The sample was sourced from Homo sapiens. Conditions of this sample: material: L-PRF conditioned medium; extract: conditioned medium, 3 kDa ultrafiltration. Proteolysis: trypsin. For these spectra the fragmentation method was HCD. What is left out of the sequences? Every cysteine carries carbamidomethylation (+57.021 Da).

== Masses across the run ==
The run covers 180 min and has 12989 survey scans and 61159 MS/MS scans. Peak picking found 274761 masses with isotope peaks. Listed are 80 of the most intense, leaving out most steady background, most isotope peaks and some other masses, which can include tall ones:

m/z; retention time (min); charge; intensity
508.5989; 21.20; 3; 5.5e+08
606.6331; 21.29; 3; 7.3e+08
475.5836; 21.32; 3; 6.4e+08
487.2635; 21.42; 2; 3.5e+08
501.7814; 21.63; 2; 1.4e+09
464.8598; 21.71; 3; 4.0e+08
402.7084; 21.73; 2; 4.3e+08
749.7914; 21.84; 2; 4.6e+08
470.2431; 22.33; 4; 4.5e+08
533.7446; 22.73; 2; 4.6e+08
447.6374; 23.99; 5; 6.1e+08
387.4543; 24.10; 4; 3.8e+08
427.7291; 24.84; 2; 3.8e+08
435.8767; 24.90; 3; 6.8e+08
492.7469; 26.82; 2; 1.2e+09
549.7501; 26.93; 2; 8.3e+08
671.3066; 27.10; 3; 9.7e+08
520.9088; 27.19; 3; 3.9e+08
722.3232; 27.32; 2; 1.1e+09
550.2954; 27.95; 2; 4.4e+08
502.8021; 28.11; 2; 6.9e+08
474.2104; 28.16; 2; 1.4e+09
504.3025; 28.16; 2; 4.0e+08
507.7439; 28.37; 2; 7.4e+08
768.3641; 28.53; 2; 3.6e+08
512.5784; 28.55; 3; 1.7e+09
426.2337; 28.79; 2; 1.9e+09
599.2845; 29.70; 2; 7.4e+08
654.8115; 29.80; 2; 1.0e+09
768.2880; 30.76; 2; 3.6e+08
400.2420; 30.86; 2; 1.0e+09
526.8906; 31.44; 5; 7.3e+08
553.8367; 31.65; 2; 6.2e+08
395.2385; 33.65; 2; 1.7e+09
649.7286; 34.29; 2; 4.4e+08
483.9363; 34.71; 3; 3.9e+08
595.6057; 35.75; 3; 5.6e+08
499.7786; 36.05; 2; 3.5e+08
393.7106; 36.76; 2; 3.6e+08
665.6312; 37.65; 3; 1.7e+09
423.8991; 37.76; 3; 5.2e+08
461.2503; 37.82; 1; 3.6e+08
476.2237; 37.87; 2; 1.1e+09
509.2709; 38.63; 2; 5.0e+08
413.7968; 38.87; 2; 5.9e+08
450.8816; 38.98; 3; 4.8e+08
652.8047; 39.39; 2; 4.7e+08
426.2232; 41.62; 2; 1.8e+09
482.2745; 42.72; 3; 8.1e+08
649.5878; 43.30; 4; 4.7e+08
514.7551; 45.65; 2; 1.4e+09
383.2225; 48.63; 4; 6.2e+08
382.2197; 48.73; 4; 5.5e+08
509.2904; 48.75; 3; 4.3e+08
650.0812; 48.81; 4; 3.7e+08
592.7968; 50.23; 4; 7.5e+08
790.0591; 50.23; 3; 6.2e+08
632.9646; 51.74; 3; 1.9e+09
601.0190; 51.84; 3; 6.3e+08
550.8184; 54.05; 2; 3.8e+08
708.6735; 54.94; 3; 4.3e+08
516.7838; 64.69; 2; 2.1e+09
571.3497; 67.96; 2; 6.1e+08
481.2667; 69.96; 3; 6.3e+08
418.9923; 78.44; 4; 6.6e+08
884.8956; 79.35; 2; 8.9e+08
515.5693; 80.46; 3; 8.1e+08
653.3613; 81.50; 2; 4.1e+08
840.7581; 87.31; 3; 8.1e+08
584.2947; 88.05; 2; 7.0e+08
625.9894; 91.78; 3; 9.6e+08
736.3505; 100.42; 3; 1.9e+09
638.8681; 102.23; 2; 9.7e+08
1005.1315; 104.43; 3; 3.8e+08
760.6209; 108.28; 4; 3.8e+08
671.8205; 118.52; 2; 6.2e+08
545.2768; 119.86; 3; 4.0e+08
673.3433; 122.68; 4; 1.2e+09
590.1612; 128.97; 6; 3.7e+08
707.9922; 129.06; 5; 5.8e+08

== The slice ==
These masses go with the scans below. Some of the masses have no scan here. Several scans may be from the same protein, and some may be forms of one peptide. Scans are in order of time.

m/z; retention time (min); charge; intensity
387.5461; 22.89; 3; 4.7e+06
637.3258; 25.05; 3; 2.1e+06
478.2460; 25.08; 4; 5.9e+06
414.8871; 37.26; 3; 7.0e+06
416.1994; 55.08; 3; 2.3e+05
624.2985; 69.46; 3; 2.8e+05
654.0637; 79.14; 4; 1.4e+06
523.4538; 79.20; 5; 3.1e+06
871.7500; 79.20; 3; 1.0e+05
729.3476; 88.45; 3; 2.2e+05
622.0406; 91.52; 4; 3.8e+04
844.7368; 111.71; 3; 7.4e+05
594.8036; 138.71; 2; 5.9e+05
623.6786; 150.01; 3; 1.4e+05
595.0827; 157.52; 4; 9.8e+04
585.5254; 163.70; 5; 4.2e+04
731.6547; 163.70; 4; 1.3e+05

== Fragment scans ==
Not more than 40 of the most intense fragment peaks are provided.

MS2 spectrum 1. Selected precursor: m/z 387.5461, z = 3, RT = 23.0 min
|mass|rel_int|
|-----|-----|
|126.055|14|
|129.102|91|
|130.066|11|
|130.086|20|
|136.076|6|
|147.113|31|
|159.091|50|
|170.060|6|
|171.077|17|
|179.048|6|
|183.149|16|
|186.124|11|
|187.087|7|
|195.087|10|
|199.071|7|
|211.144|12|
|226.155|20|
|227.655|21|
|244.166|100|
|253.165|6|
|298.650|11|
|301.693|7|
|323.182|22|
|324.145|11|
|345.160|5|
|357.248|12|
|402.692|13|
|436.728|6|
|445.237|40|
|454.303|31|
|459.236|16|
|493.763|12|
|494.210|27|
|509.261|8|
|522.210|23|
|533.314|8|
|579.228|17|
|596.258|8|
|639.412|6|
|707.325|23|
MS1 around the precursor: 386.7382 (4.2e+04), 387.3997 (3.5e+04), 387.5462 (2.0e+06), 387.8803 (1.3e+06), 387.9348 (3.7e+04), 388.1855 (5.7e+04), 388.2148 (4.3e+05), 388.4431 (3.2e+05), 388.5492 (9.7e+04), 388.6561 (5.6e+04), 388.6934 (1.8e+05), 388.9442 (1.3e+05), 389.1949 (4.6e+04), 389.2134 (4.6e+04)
Putative IDs: {"[Glu->pyro-Glu]-ESWHGKPLPK": "more likely than not"}
What each peak is:
* 147.113 = y1
* 244.166 = y2
* 357.248 = y3
* 454.303 = y4
* 227.655 = y4++
* 639.412 = y6
* 199.071 = b2
* 522.210 = b4
* 579.228 = b5
* 707.325 = b6
* 402.692 = b7++
* 459.236 = b8++
* 129.102 = y1-H2O
* 130.086 = y1-NH3
* 226.155 = y2-H2O
* 345.160 = b6-H2O++
* 171.077 = a2
* 183.149 = internal PL-CO
* 186.124 = internal GK
* 195.087 = internal HG
* 211.144 = internal PL
* 323.182 = internal HGK
* 324.145 = internal WH
* 509.261 = internal WHGK
* 159.091 = immonium W

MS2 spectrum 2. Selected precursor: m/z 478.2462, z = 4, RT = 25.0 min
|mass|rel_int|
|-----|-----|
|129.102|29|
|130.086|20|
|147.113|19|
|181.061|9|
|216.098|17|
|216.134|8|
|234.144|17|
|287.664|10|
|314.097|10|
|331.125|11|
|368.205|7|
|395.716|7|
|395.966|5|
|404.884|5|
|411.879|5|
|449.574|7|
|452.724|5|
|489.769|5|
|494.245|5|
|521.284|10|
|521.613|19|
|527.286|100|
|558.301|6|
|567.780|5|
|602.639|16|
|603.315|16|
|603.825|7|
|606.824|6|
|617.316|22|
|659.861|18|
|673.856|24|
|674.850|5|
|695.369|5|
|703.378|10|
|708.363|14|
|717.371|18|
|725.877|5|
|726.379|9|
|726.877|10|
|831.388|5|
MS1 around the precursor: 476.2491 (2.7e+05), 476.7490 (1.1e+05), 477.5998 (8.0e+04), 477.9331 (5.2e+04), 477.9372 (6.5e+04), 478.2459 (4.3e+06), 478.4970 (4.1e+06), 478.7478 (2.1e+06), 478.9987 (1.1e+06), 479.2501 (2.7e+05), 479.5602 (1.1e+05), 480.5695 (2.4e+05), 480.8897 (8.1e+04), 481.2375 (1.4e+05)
Putative IDs: {"SQDPRNPHNDRFVLSK": "highly likely"}
What each peak is:
* 147.113 = y1
* 234.144 = y2
* 489.769 = y8++
* 558.301 = y9++
* 606.824 = y10++
* 404.884 = y10+++
* 527.286 = y13+++
* 395.716 = y13++++
* 216.098 = b2
* 331.125 = b3
* 129.102 = y1-H2O
* 130.086 = y1-NH3
* 216.134 = y2-H2O
* 314.097 = b3-NH3
* 368.205 = internal PRN
* 395.966 = y13++++ isotope

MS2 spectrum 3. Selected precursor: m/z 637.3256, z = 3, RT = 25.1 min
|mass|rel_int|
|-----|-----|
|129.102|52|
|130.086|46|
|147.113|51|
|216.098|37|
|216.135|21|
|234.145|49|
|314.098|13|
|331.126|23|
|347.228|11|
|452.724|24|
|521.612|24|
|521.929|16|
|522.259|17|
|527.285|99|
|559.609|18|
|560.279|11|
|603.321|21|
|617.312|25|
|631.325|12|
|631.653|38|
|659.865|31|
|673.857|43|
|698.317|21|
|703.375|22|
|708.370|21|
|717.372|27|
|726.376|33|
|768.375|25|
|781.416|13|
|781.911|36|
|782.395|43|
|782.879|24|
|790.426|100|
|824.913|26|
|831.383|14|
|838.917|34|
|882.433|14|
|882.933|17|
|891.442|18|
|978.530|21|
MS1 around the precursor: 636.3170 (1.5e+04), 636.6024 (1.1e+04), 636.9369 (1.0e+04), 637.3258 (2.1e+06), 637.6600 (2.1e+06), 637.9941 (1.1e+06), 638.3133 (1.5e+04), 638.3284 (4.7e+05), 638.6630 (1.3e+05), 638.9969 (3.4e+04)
Same neutral mass as scan 2, in a different charge state and at about the same time. Shared peaks include that scan's b2, b3, y1, y2 and y13+++.
Putative IDs: {"SQDPRNPHNDRFVLSK": "highly likely"}
What each peak is:
* 147.113 = y1
* 234.145 = y2
* 347.228 = y3
* 978.530 = y8
* 790.426 = y13++
* 527.285 = y13+++
* 216.098 = b2
* 331.126 = b3
* 698.317 = b6
* 838.917 = b14++
* 882.433 = b15++
* 129.102 = y1-H2O
* 130.086 = y1-NH3
* 216.135 = y2-H2O
* 781.416 = y13-H2O++
* 781.911 = y13-NH3++
* 314.098 = b3-NH3
* 631.325 = parent-H2O+++
* 631.653 = parent-NH3+++
* 882.933 = b15++ isotope

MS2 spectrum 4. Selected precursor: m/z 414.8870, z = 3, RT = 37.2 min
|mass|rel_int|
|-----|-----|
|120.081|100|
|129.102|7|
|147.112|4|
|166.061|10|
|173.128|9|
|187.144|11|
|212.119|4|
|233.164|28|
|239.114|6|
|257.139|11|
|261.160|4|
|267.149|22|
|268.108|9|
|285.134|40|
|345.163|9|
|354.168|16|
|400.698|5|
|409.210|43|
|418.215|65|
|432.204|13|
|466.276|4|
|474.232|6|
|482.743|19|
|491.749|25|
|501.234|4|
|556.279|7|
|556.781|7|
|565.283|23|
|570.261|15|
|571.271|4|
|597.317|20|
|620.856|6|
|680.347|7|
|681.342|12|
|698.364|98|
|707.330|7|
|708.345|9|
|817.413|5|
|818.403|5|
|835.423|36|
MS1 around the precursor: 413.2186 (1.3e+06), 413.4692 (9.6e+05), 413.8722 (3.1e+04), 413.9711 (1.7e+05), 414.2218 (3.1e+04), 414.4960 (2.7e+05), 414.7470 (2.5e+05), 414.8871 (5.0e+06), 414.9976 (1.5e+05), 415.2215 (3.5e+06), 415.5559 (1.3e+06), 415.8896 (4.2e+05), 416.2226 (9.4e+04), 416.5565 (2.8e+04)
Putative IDs: {"LFFHTMRYK": "almost certain"}
What each peak is:
* 147.112 = y1
* 466.276 = y3
* 597.317 = y4
* 698.364 = y5
* 835.423 = y6
* 418.215 = y6++
* 491.749 = y7++
* 565.283 = y8++
* 261.160 = b2
* 129.102 = y1-H2O
* 680.347 = y5-H2O
* 681.342 = y5-NH3
* 817.413 = y6-H2O
* 818.403 = y6-NH3
* 482.743 = y7-H2O++
* 556.279 = y8-H2O++
* 233.164 = a2
* 409.210 = parent-NH3+++
* 239.114 = internal HT
* 257.139 = internal FH-CO
* 285.134 = internal FH
* 432.204 = internal FFH
* 120.081 = immonium F
* 556.781 = y8-H2O++ isotope

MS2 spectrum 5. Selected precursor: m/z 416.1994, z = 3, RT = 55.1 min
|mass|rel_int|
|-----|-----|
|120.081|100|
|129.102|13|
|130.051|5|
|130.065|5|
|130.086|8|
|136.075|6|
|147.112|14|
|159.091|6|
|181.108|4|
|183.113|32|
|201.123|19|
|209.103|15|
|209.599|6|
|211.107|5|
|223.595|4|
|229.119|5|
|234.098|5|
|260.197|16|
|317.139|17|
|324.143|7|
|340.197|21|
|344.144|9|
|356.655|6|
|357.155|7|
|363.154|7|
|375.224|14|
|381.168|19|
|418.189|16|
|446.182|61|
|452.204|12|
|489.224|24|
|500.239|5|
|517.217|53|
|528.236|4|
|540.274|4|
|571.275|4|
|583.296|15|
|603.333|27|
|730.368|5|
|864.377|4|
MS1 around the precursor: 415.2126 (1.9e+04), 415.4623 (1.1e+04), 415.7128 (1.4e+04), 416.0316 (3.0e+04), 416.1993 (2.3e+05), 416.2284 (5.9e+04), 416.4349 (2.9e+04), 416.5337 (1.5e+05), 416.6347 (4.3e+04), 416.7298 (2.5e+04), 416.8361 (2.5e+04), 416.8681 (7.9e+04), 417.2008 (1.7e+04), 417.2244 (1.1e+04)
Putative IDs: {"RCEAFGWHAI": "almost certain"}
What each peak is:
* 340.197 = y3
* 583.296 = y5
* 730.368 = y6
* 317.139 = b2
* 446.182 = b3
* 223.595 = b3++
* 517.217 = b4
* 418.189 = a3
* 489.224 = a4
* 181.108 = internal HA-CO
* 209.103 = internal HA
* 324.143 = internal WH
* 381.168 = internal GWH
* 452.204 = internal GWHA
* 528.236 = internal FGWH
* 120.081 = immonium F
* 159.091 = immonium W

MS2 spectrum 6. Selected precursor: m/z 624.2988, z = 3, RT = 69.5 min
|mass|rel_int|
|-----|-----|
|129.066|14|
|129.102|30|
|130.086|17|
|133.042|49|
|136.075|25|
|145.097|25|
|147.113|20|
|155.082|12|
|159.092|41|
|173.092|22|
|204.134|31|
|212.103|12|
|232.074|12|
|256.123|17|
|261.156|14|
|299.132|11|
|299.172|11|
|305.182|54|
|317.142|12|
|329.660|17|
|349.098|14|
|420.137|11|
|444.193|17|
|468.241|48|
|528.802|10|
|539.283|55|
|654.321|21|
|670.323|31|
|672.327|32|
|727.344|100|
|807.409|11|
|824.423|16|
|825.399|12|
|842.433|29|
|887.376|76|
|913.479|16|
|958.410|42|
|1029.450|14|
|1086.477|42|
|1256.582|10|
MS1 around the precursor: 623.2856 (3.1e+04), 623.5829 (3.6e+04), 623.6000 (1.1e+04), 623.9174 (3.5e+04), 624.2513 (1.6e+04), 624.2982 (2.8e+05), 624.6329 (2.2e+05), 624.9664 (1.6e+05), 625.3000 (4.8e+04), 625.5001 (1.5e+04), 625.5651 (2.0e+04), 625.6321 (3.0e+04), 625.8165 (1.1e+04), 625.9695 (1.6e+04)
Putative IDs: {"ATGSLGQGLGAACGMAYTGK": "almost certain"}
What each peak is:
* 147.113 = y1
* 204.134 = y2
* 305.182 = y3
* 468.241 = y4
* 539.283 = y5
* 670.323 = y6
* 727.344 = y7
* 887.376 = y8
* 444.193 = y8++
* 958.410 = y9
* 1029.450 = y10
* 1086.477 = y11
* 1256.582 = y13
* 173.092 = b2
* 317.142 = b4
* 672.327 = b8
* 842.433 = b10
* 913.479 = b11
* 129.102 = y1-H2O
* 130.086 = y1-NH3
* 155.082 = b2-H2O
* 212.103 = b3-H2O
* 299.132 = b4-H2O
* 654.321 = b8-H2O
* 824.423 = b10-H2O
* 825.399 = b10-NH3
* 145.097 = a2
* 129.066 = internal GA
* 232.074 = internal AC
* 299.172 = internal LGQ
* 349.098 = internal CGM
* 420.137 = internal ACGM
* 133.042 = immonium C(cam)
* 136.075 = immonium Y

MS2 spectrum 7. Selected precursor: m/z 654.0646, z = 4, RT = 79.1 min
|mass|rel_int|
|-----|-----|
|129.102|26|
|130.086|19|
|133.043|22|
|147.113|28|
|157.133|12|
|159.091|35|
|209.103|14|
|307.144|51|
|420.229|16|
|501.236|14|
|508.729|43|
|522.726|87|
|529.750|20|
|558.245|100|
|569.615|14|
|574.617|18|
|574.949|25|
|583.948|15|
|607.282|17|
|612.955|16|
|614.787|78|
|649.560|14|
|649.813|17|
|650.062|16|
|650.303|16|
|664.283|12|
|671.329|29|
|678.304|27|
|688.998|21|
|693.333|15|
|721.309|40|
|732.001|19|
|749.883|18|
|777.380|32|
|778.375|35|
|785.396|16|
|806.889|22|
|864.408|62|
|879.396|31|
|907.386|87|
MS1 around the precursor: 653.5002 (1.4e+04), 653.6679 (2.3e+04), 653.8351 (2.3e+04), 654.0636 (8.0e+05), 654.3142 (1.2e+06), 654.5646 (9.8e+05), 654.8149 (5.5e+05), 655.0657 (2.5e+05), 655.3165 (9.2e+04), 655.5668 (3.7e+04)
Putative IDs: {"RCEAFGWHAIIVDGHSVEELCK": "almost certain"}
What each peak is:
* 147.113 = y1
* 307.144 = y2
* 420.229 = y3
* 678.304 = y5
* 777.380 = y6
* 864.408 = y7
* 501.236 = y8++
* 529.750 = y9++
* 693.333 = y12++
* 749.883 = y13++
* 785.396 = y14++
* 569.615 = y15+++
* 664.283 = b5
* 721.309 = b6
* 907.386 = b7
* 522.726 = b8++
* 558.245 = b9++
* 614.787 = b10++
* 671.329 = b11++
* 778.375 = b13++
* 806.889 = b14++
* 583.948 = b15+++
* 612.955 = b16+++
* 688.998 = b18+++
* 732.001 = b19+++
* 129.102 = y1-H2O
* 130.086 = y1-NH3
* 879.396 = a7
* 649.560 = parent-H2O++++
* 649.813 = parent-NH3++++
* 209.103 = internal HA
* 133.043 = immonium C(cam)
* 159.091 = immonium W
* 650.062 = parent-NH3++++ isotope

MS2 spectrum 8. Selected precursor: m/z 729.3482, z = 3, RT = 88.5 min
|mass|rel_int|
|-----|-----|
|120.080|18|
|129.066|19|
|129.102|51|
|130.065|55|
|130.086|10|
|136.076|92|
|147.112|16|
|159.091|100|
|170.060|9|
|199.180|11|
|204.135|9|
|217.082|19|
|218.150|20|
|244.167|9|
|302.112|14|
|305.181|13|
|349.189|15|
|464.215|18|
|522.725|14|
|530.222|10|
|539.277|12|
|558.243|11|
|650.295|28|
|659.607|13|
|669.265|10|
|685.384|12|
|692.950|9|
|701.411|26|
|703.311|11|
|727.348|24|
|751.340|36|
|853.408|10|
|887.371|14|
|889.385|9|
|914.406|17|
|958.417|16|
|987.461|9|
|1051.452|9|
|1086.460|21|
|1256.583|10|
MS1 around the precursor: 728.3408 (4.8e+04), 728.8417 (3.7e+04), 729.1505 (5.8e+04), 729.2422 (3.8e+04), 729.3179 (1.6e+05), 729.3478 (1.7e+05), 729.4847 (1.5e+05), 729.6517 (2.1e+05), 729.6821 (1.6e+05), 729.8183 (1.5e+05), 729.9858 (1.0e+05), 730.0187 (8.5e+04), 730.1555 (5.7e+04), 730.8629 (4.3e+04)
Compared with scan 6, this peptide measures about 315.15 Da heavier. Shared peaks include that scan's y2, y3, y5, y7, y8, y9, y11 and y13. Moved by the same mass: scan 6's b8 to 987.461 (b11 here).
Putative IDs: {"TDVATGSLGQGLGAACGMAYTGK": "almost certain"}
What each peak is:
* 147.112 = y1
* 204.135 = y2
* 305.181 = y3
* 539.277 = y5
* 727.348 = y7
* 887.371 = y8
* 958.417 = y9
* 1086.460 = y11
* 1256.583 = y13
* 217.082 = b2
* 987.461 = b11
* 129.102 = y1-H2O
* 130.086 = y1-NH3
* 136.076 = immonium Y

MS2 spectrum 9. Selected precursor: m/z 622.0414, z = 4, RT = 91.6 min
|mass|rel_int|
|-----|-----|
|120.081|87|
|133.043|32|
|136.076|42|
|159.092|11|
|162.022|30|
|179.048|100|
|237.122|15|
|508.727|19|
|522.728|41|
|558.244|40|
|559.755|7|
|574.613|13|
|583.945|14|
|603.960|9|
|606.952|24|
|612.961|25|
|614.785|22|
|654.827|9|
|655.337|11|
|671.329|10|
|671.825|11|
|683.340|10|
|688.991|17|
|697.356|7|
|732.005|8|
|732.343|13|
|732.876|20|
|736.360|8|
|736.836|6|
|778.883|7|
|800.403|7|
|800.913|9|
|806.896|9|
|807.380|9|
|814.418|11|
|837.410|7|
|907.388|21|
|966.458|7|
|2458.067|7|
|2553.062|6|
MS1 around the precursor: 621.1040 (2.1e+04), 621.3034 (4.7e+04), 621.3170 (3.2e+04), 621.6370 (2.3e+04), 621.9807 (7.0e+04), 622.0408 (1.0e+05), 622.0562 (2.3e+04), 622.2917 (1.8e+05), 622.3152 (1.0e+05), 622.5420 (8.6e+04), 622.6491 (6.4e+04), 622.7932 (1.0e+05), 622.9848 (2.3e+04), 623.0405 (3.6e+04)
Compared with scan 7, this peptide measures about 128.09 Da lighter. Recurring here: scan 7's b9++, b10++, b11++, b14++, b15+++, b16+++, b18+++ and b19+++. Moved by the same mass: scan 7's y2 to 179.048 (y1 here).
Putative IDs: {"RCEAFGWHAIIVDGHSVEELC": "almost certain"}
What each peak is:
* 179.048 = y1
* 907.388 = b7
* 522.728 = b8++
* 558.244 = b9++
* 614.785 = b10++
* 671.329 = b11++
* 806.896 = b14++
* 583.945 = b15+++
* 612.961 = b16+++
* 688.991 = b18+++
* 732.005 = b19+++
* 120.081 = immonium F
* 133.043 = immonium C(cam)
* 159.092 = immonium W
* 671.825 = b11++ isotope
* 732.343 = b19+++ isotope

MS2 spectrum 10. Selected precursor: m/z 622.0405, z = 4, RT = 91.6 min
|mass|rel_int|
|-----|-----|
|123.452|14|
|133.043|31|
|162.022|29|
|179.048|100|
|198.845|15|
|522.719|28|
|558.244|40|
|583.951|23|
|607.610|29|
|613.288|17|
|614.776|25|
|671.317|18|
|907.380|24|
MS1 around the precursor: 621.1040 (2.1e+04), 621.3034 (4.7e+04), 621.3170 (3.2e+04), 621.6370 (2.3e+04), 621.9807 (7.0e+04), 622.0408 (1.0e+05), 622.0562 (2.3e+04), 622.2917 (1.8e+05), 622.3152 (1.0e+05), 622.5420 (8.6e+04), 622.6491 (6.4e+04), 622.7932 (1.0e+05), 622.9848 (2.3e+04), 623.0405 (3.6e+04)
The same precursor as scan 9 and at about the same time. Shared peaks include that scan's b7, b8++, b9++, b10++, b11++, b15+++ and y1.
Putative IDs: {"RCEAFGWHAIIVDGHSVEELC": "highly likely"}
What each peak is:
* 179.048 = y1
* 907.380 = b7
* 522.719 = b8++
* 558.244 = b9++
* 614.776 = b10++
* 671.317 = b11++
* 583.951 = b15+++
* 133.043 = immonium C(cam)

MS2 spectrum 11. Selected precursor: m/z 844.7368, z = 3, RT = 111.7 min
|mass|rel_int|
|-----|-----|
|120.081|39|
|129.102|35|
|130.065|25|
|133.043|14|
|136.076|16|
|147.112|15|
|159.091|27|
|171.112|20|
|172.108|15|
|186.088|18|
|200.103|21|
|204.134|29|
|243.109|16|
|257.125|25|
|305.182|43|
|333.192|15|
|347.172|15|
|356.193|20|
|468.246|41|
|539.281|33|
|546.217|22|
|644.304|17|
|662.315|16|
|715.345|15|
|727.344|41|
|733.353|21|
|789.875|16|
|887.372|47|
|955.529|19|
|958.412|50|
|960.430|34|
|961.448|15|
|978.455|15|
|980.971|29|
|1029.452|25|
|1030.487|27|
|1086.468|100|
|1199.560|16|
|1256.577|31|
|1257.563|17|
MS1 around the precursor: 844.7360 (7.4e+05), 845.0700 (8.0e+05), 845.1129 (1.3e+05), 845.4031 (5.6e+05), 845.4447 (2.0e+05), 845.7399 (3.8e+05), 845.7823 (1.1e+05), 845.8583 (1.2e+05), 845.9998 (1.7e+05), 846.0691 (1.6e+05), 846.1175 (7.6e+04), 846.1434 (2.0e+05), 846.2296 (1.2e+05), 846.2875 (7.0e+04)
Against scan 8, the neutral mass is about 346.17 Da heavier. The peaks in common include that scan's y2, y3, y5, y7, y8, y9, y11 and y13.
Putative IDs: {"QAFTDVATGSLGQGLGAACGMAYTGK": "almost certain"}
What each peak is:
* 147.112 = y1
* 204.134 = y2
* 305.182 = y3
* 468.246 = y4
* 539.281 = y5
* 727.344 = y7
* 887.372 = y8
* 958.412 = y9
* 1029.452 = y10
* 1086.468 = y11
* 1199.560 = y12
* 1256.577 = y13
* 200.103 = b2
* 347.172 = b3
* 662.315 = b6
* 733.353 = b7
* 978.455 = b10
* 129.102 = y1-H2O
* 546.217 = b5-NH3
* 644.304 = b6-H2O
* 715.345 = b7-H2O
* 172.108 = a2
* 171.112 = internal VA
* 186.088 = internal GQ
* 243.109 = internal GQG
* 356.193 = internal LGQG
* 120.081 = immonium F
* 133.043 = immonium C(cam)
* 136.076 = immonium Y

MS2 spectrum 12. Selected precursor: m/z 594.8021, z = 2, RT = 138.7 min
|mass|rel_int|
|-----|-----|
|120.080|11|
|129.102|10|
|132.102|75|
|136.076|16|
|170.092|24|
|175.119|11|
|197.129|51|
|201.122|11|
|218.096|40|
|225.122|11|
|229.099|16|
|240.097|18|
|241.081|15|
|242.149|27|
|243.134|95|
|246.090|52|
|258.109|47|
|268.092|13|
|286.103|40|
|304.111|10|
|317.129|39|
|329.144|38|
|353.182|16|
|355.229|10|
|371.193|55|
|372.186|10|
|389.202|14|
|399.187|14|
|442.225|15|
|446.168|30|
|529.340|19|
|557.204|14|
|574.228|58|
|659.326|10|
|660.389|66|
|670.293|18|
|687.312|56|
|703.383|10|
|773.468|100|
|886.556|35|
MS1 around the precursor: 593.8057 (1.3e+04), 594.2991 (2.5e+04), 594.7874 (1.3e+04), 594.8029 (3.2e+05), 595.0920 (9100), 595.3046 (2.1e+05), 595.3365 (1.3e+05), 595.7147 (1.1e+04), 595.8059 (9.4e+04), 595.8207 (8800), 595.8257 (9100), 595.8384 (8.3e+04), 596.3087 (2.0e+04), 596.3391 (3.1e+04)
Putative IDs: {"NMAEQIIQEI": "almost certain"}
What each peak is:
* 132.102 = y1
* 389.202 = y3
* 246.090 = b2
* 317.129 = b3
* 446.168 = b4
* 574.228 = b5
* 687.312 = b6
* 243.134 = y2-H2O
* 371.193 = y3-H2O
* 557.204 = b5-NH3
* 218.096 = a2
* 240.097 = internal EQ-H2O
* 242.149 = internal QI
* 258.109 = internal EQ
* 329.144 = internal AEQ
* 442.225 = internal AEQI

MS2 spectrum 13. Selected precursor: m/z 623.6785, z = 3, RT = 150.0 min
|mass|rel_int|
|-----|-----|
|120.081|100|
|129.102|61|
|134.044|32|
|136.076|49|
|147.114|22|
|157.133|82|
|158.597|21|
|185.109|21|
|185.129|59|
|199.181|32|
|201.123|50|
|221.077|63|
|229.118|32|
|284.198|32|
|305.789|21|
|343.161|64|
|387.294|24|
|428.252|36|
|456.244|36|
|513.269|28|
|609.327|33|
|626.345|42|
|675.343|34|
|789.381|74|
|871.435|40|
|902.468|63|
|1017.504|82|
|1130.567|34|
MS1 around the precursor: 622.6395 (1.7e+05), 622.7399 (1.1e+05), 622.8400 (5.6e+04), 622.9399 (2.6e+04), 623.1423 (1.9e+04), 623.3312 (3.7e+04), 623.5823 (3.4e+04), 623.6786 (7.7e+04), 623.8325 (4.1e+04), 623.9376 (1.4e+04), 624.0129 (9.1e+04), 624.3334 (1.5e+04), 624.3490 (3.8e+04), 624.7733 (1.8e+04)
Putative IDs: {"LDNLVAILDINRLGQSD": "highly likely"}
What each peak is:
* 134.044 = y1
* 221.077 = y2
* 675.343 = y6
* 789.381 = y7
* 902.468 = y8
* 1017.504 = y9
* 1130.567 = y10
* 229.118 = b2
* 343.161 = b3
* 456.244 = b4
* 626.345 = b6
* 609.327 = b6-NH3
* 201.123 = a2
* 428.252 = a4
* 157.133 = internal AI-CO
* 185.129 = internal AI
* 284.198 = internal LVA

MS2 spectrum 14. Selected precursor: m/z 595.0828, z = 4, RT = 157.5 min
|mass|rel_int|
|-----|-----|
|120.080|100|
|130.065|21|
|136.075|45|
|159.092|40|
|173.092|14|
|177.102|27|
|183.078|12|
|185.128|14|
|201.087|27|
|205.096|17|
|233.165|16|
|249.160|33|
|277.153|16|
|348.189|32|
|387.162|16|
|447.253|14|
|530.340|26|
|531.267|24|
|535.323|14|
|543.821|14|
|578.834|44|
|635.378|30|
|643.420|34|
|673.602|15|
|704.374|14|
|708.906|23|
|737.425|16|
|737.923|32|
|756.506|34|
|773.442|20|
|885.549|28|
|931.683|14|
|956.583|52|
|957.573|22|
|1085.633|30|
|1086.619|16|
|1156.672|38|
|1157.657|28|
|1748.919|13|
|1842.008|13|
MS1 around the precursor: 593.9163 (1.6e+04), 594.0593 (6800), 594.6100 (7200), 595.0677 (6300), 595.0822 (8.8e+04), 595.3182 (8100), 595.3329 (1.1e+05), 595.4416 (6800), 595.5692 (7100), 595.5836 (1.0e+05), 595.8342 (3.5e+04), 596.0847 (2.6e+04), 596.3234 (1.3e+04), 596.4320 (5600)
Putative IDs: {"LYAVWAEAGFLAEAELLNLRK": "highly likely"}
What each peak is:
* 530.340 = y4
* 643.420 = y5
* 756.506 = y6
* 885.549 = y7
* 956.583 = y8
* 1085.633 = y9
* 1156.672 = y10
* 578.834 = y10++
* 635.378 = y11++
* 708.906 = y12++
* 737.425 = y13++
* 277.153 = b2
* 348.189 = b3
* 447.253 = b4
* 704.374 = b6
* 249.160 = a2
* 173.092 = internal AE-CO
* 177.102 = internal GF-CO
* 185.128 = internal LA
* 201.087 = internal AE
* 205.096 = internal GF
* 387.162 = internal WAE
* 120.080 = immonium F
* 136.075 = immonium Y
* 159.092 = immonium W

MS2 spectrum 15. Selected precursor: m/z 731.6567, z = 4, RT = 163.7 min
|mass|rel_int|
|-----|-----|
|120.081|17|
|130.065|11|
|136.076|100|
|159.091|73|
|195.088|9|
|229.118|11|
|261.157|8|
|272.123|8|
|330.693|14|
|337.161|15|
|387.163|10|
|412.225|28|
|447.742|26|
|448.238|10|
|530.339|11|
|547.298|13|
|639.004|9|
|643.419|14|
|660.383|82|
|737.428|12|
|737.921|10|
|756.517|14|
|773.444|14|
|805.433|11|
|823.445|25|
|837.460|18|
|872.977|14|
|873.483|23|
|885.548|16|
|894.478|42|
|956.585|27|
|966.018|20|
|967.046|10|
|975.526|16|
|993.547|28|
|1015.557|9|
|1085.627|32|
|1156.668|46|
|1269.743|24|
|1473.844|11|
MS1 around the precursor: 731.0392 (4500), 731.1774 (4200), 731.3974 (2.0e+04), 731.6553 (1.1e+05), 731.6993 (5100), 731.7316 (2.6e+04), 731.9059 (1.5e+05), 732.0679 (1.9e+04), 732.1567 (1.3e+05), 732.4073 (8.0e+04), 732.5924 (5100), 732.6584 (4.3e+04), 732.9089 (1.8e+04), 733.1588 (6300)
Against scan 14, the neutral mass is about 546.30 Da heavier. The peaks in common include that scan's y4, y5, y6, y7, y8, y9, y10 and y13++. Shifted by that mass: that scan's b2 to 823.445 (b8 here), b3 to 894.478 (b9 here), b4 to 993.547 (b10 here).
Putative IDs: {"GHAAPILYAVWAEAGFLAEAELLNLRK": "highly likely"}
What each peak is:
* 530.339 = y4
* 643.419 = y5
* 756.517 = y6
* 885.548 = y7
* 956.585 = y8
* 1085.627 = y9
* 1156.668 = y10
* 1269.743 = y11
* 1473.844 = y13
* 737.428 = y13++
* 837.460 = y15++
* 872.977 = y16++
* 966.018 = y17++
* 1015.557 = y18++
* 195.088 = b2
* 337.161 = b4
* 547.298 = b6
* 660.383 = b7
* 330.693 = b7++
* 823.445 = b8
* 412.225 = b8++
* 894.478 = b9
* 447.742 = b9++
* 993.547 = b10
* 805.433 = b8-H2O
* 975.526 = b10-H2O
* 261.157 = internal FL
* 272.123 = internal AEA
* 387.163 = internal WAE
* 120.081 = immonium F
* 136.076 = immonium Y
* 159.091 = immonium W
* 873.483 = y16++ isotope

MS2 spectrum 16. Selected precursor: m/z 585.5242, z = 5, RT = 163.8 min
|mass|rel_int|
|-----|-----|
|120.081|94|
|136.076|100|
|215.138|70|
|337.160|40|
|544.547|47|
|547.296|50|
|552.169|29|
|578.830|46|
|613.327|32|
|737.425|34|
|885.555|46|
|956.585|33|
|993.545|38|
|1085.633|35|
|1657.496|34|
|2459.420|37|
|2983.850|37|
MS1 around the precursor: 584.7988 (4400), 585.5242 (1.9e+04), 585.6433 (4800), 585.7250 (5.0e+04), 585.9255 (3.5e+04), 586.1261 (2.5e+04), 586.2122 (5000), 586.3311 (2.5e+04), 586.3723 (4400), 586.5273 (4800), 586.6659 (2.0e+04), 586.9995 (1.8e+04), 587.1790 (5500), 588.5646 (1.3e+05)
Same neutral mass as scan 15, at another charge and at about the same time. Shared peaks include scan 15's b4, b6, b10, y7, y8, y9 and y13++.
Putative IDs: {"GHAAPILYAVWAEAGFLAEAELLNLRK": "highly likely"}
What each peak is:
* 885.555 = y7
* 956.585 = y8
* 1085.633 = y9
* 578.830 = y10++
* 737.425 = y13++
* 337.160 = b4
* 547.296 = b6
* 993.545 = b10
* 120.081 = immonium F
* 136.076 = immonium Y

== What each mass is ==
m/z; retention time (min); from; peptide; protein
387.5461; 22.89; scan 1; [Glu->pyro-Glu]-ESWHGKPLPK (uncertain); TKT, if the peptide is right
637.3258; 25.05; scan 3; SQDPRNPHNDRFVLSK; TKT
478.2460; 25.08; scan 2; SQDPRNPHNDRFVLSK; TKT
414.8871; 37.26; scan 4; LFFHTMRYK; TKT
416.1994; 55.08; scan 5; RCEAFGWHAI; TKT
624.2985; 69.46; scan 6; ATGSLGQGLGAACGMAYTGK; TKT
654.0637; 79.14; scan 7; RCEAFGWHAIIVDGHSVEELCK; TKT
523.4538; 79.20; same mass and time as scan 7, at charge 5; RCEAFGWHAIIVDGHSVEELCK; TKT
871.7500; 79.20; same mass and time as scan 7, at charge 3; RCEAFGWHAIIVDGHSVEELCK; TKT
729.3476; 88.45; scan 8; TDVATGSLGQGLGAACGMAYTGK; TKT
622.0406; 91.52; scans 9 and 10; RCEAFGWHAIIVDGHSVEELC; TKT
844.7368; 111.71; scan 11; QAFTDVATGSLGQGLGAACGMAYTGK; TKT
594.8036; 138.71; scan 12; NMAEQIIQEI; TKT
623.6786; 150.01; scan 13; LDNLVAILDINRLGQSD; TKT
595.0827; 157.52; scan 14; LYAVWAEAGFLAEAELLNLRK; TKT
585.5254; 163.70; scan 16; GHAAPILYAVWAEAGFLAEAELLNLRK; TKT
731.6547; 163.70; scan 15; GHAAPILYAVWAEAGFLAEAELLNLRK; TKT

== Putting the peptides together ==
- Scans 2, 3, 4, 5, 6, 7, 8, 9, 10, 11, 12, 13, 14, 15 and 16: 12 peptides of Transketolase (TKT, P29401). These scans cover residues 51-102, 115-140, 175-191, 205-226 and 265-274 of its 623 residues. Scan 1 may belong here too.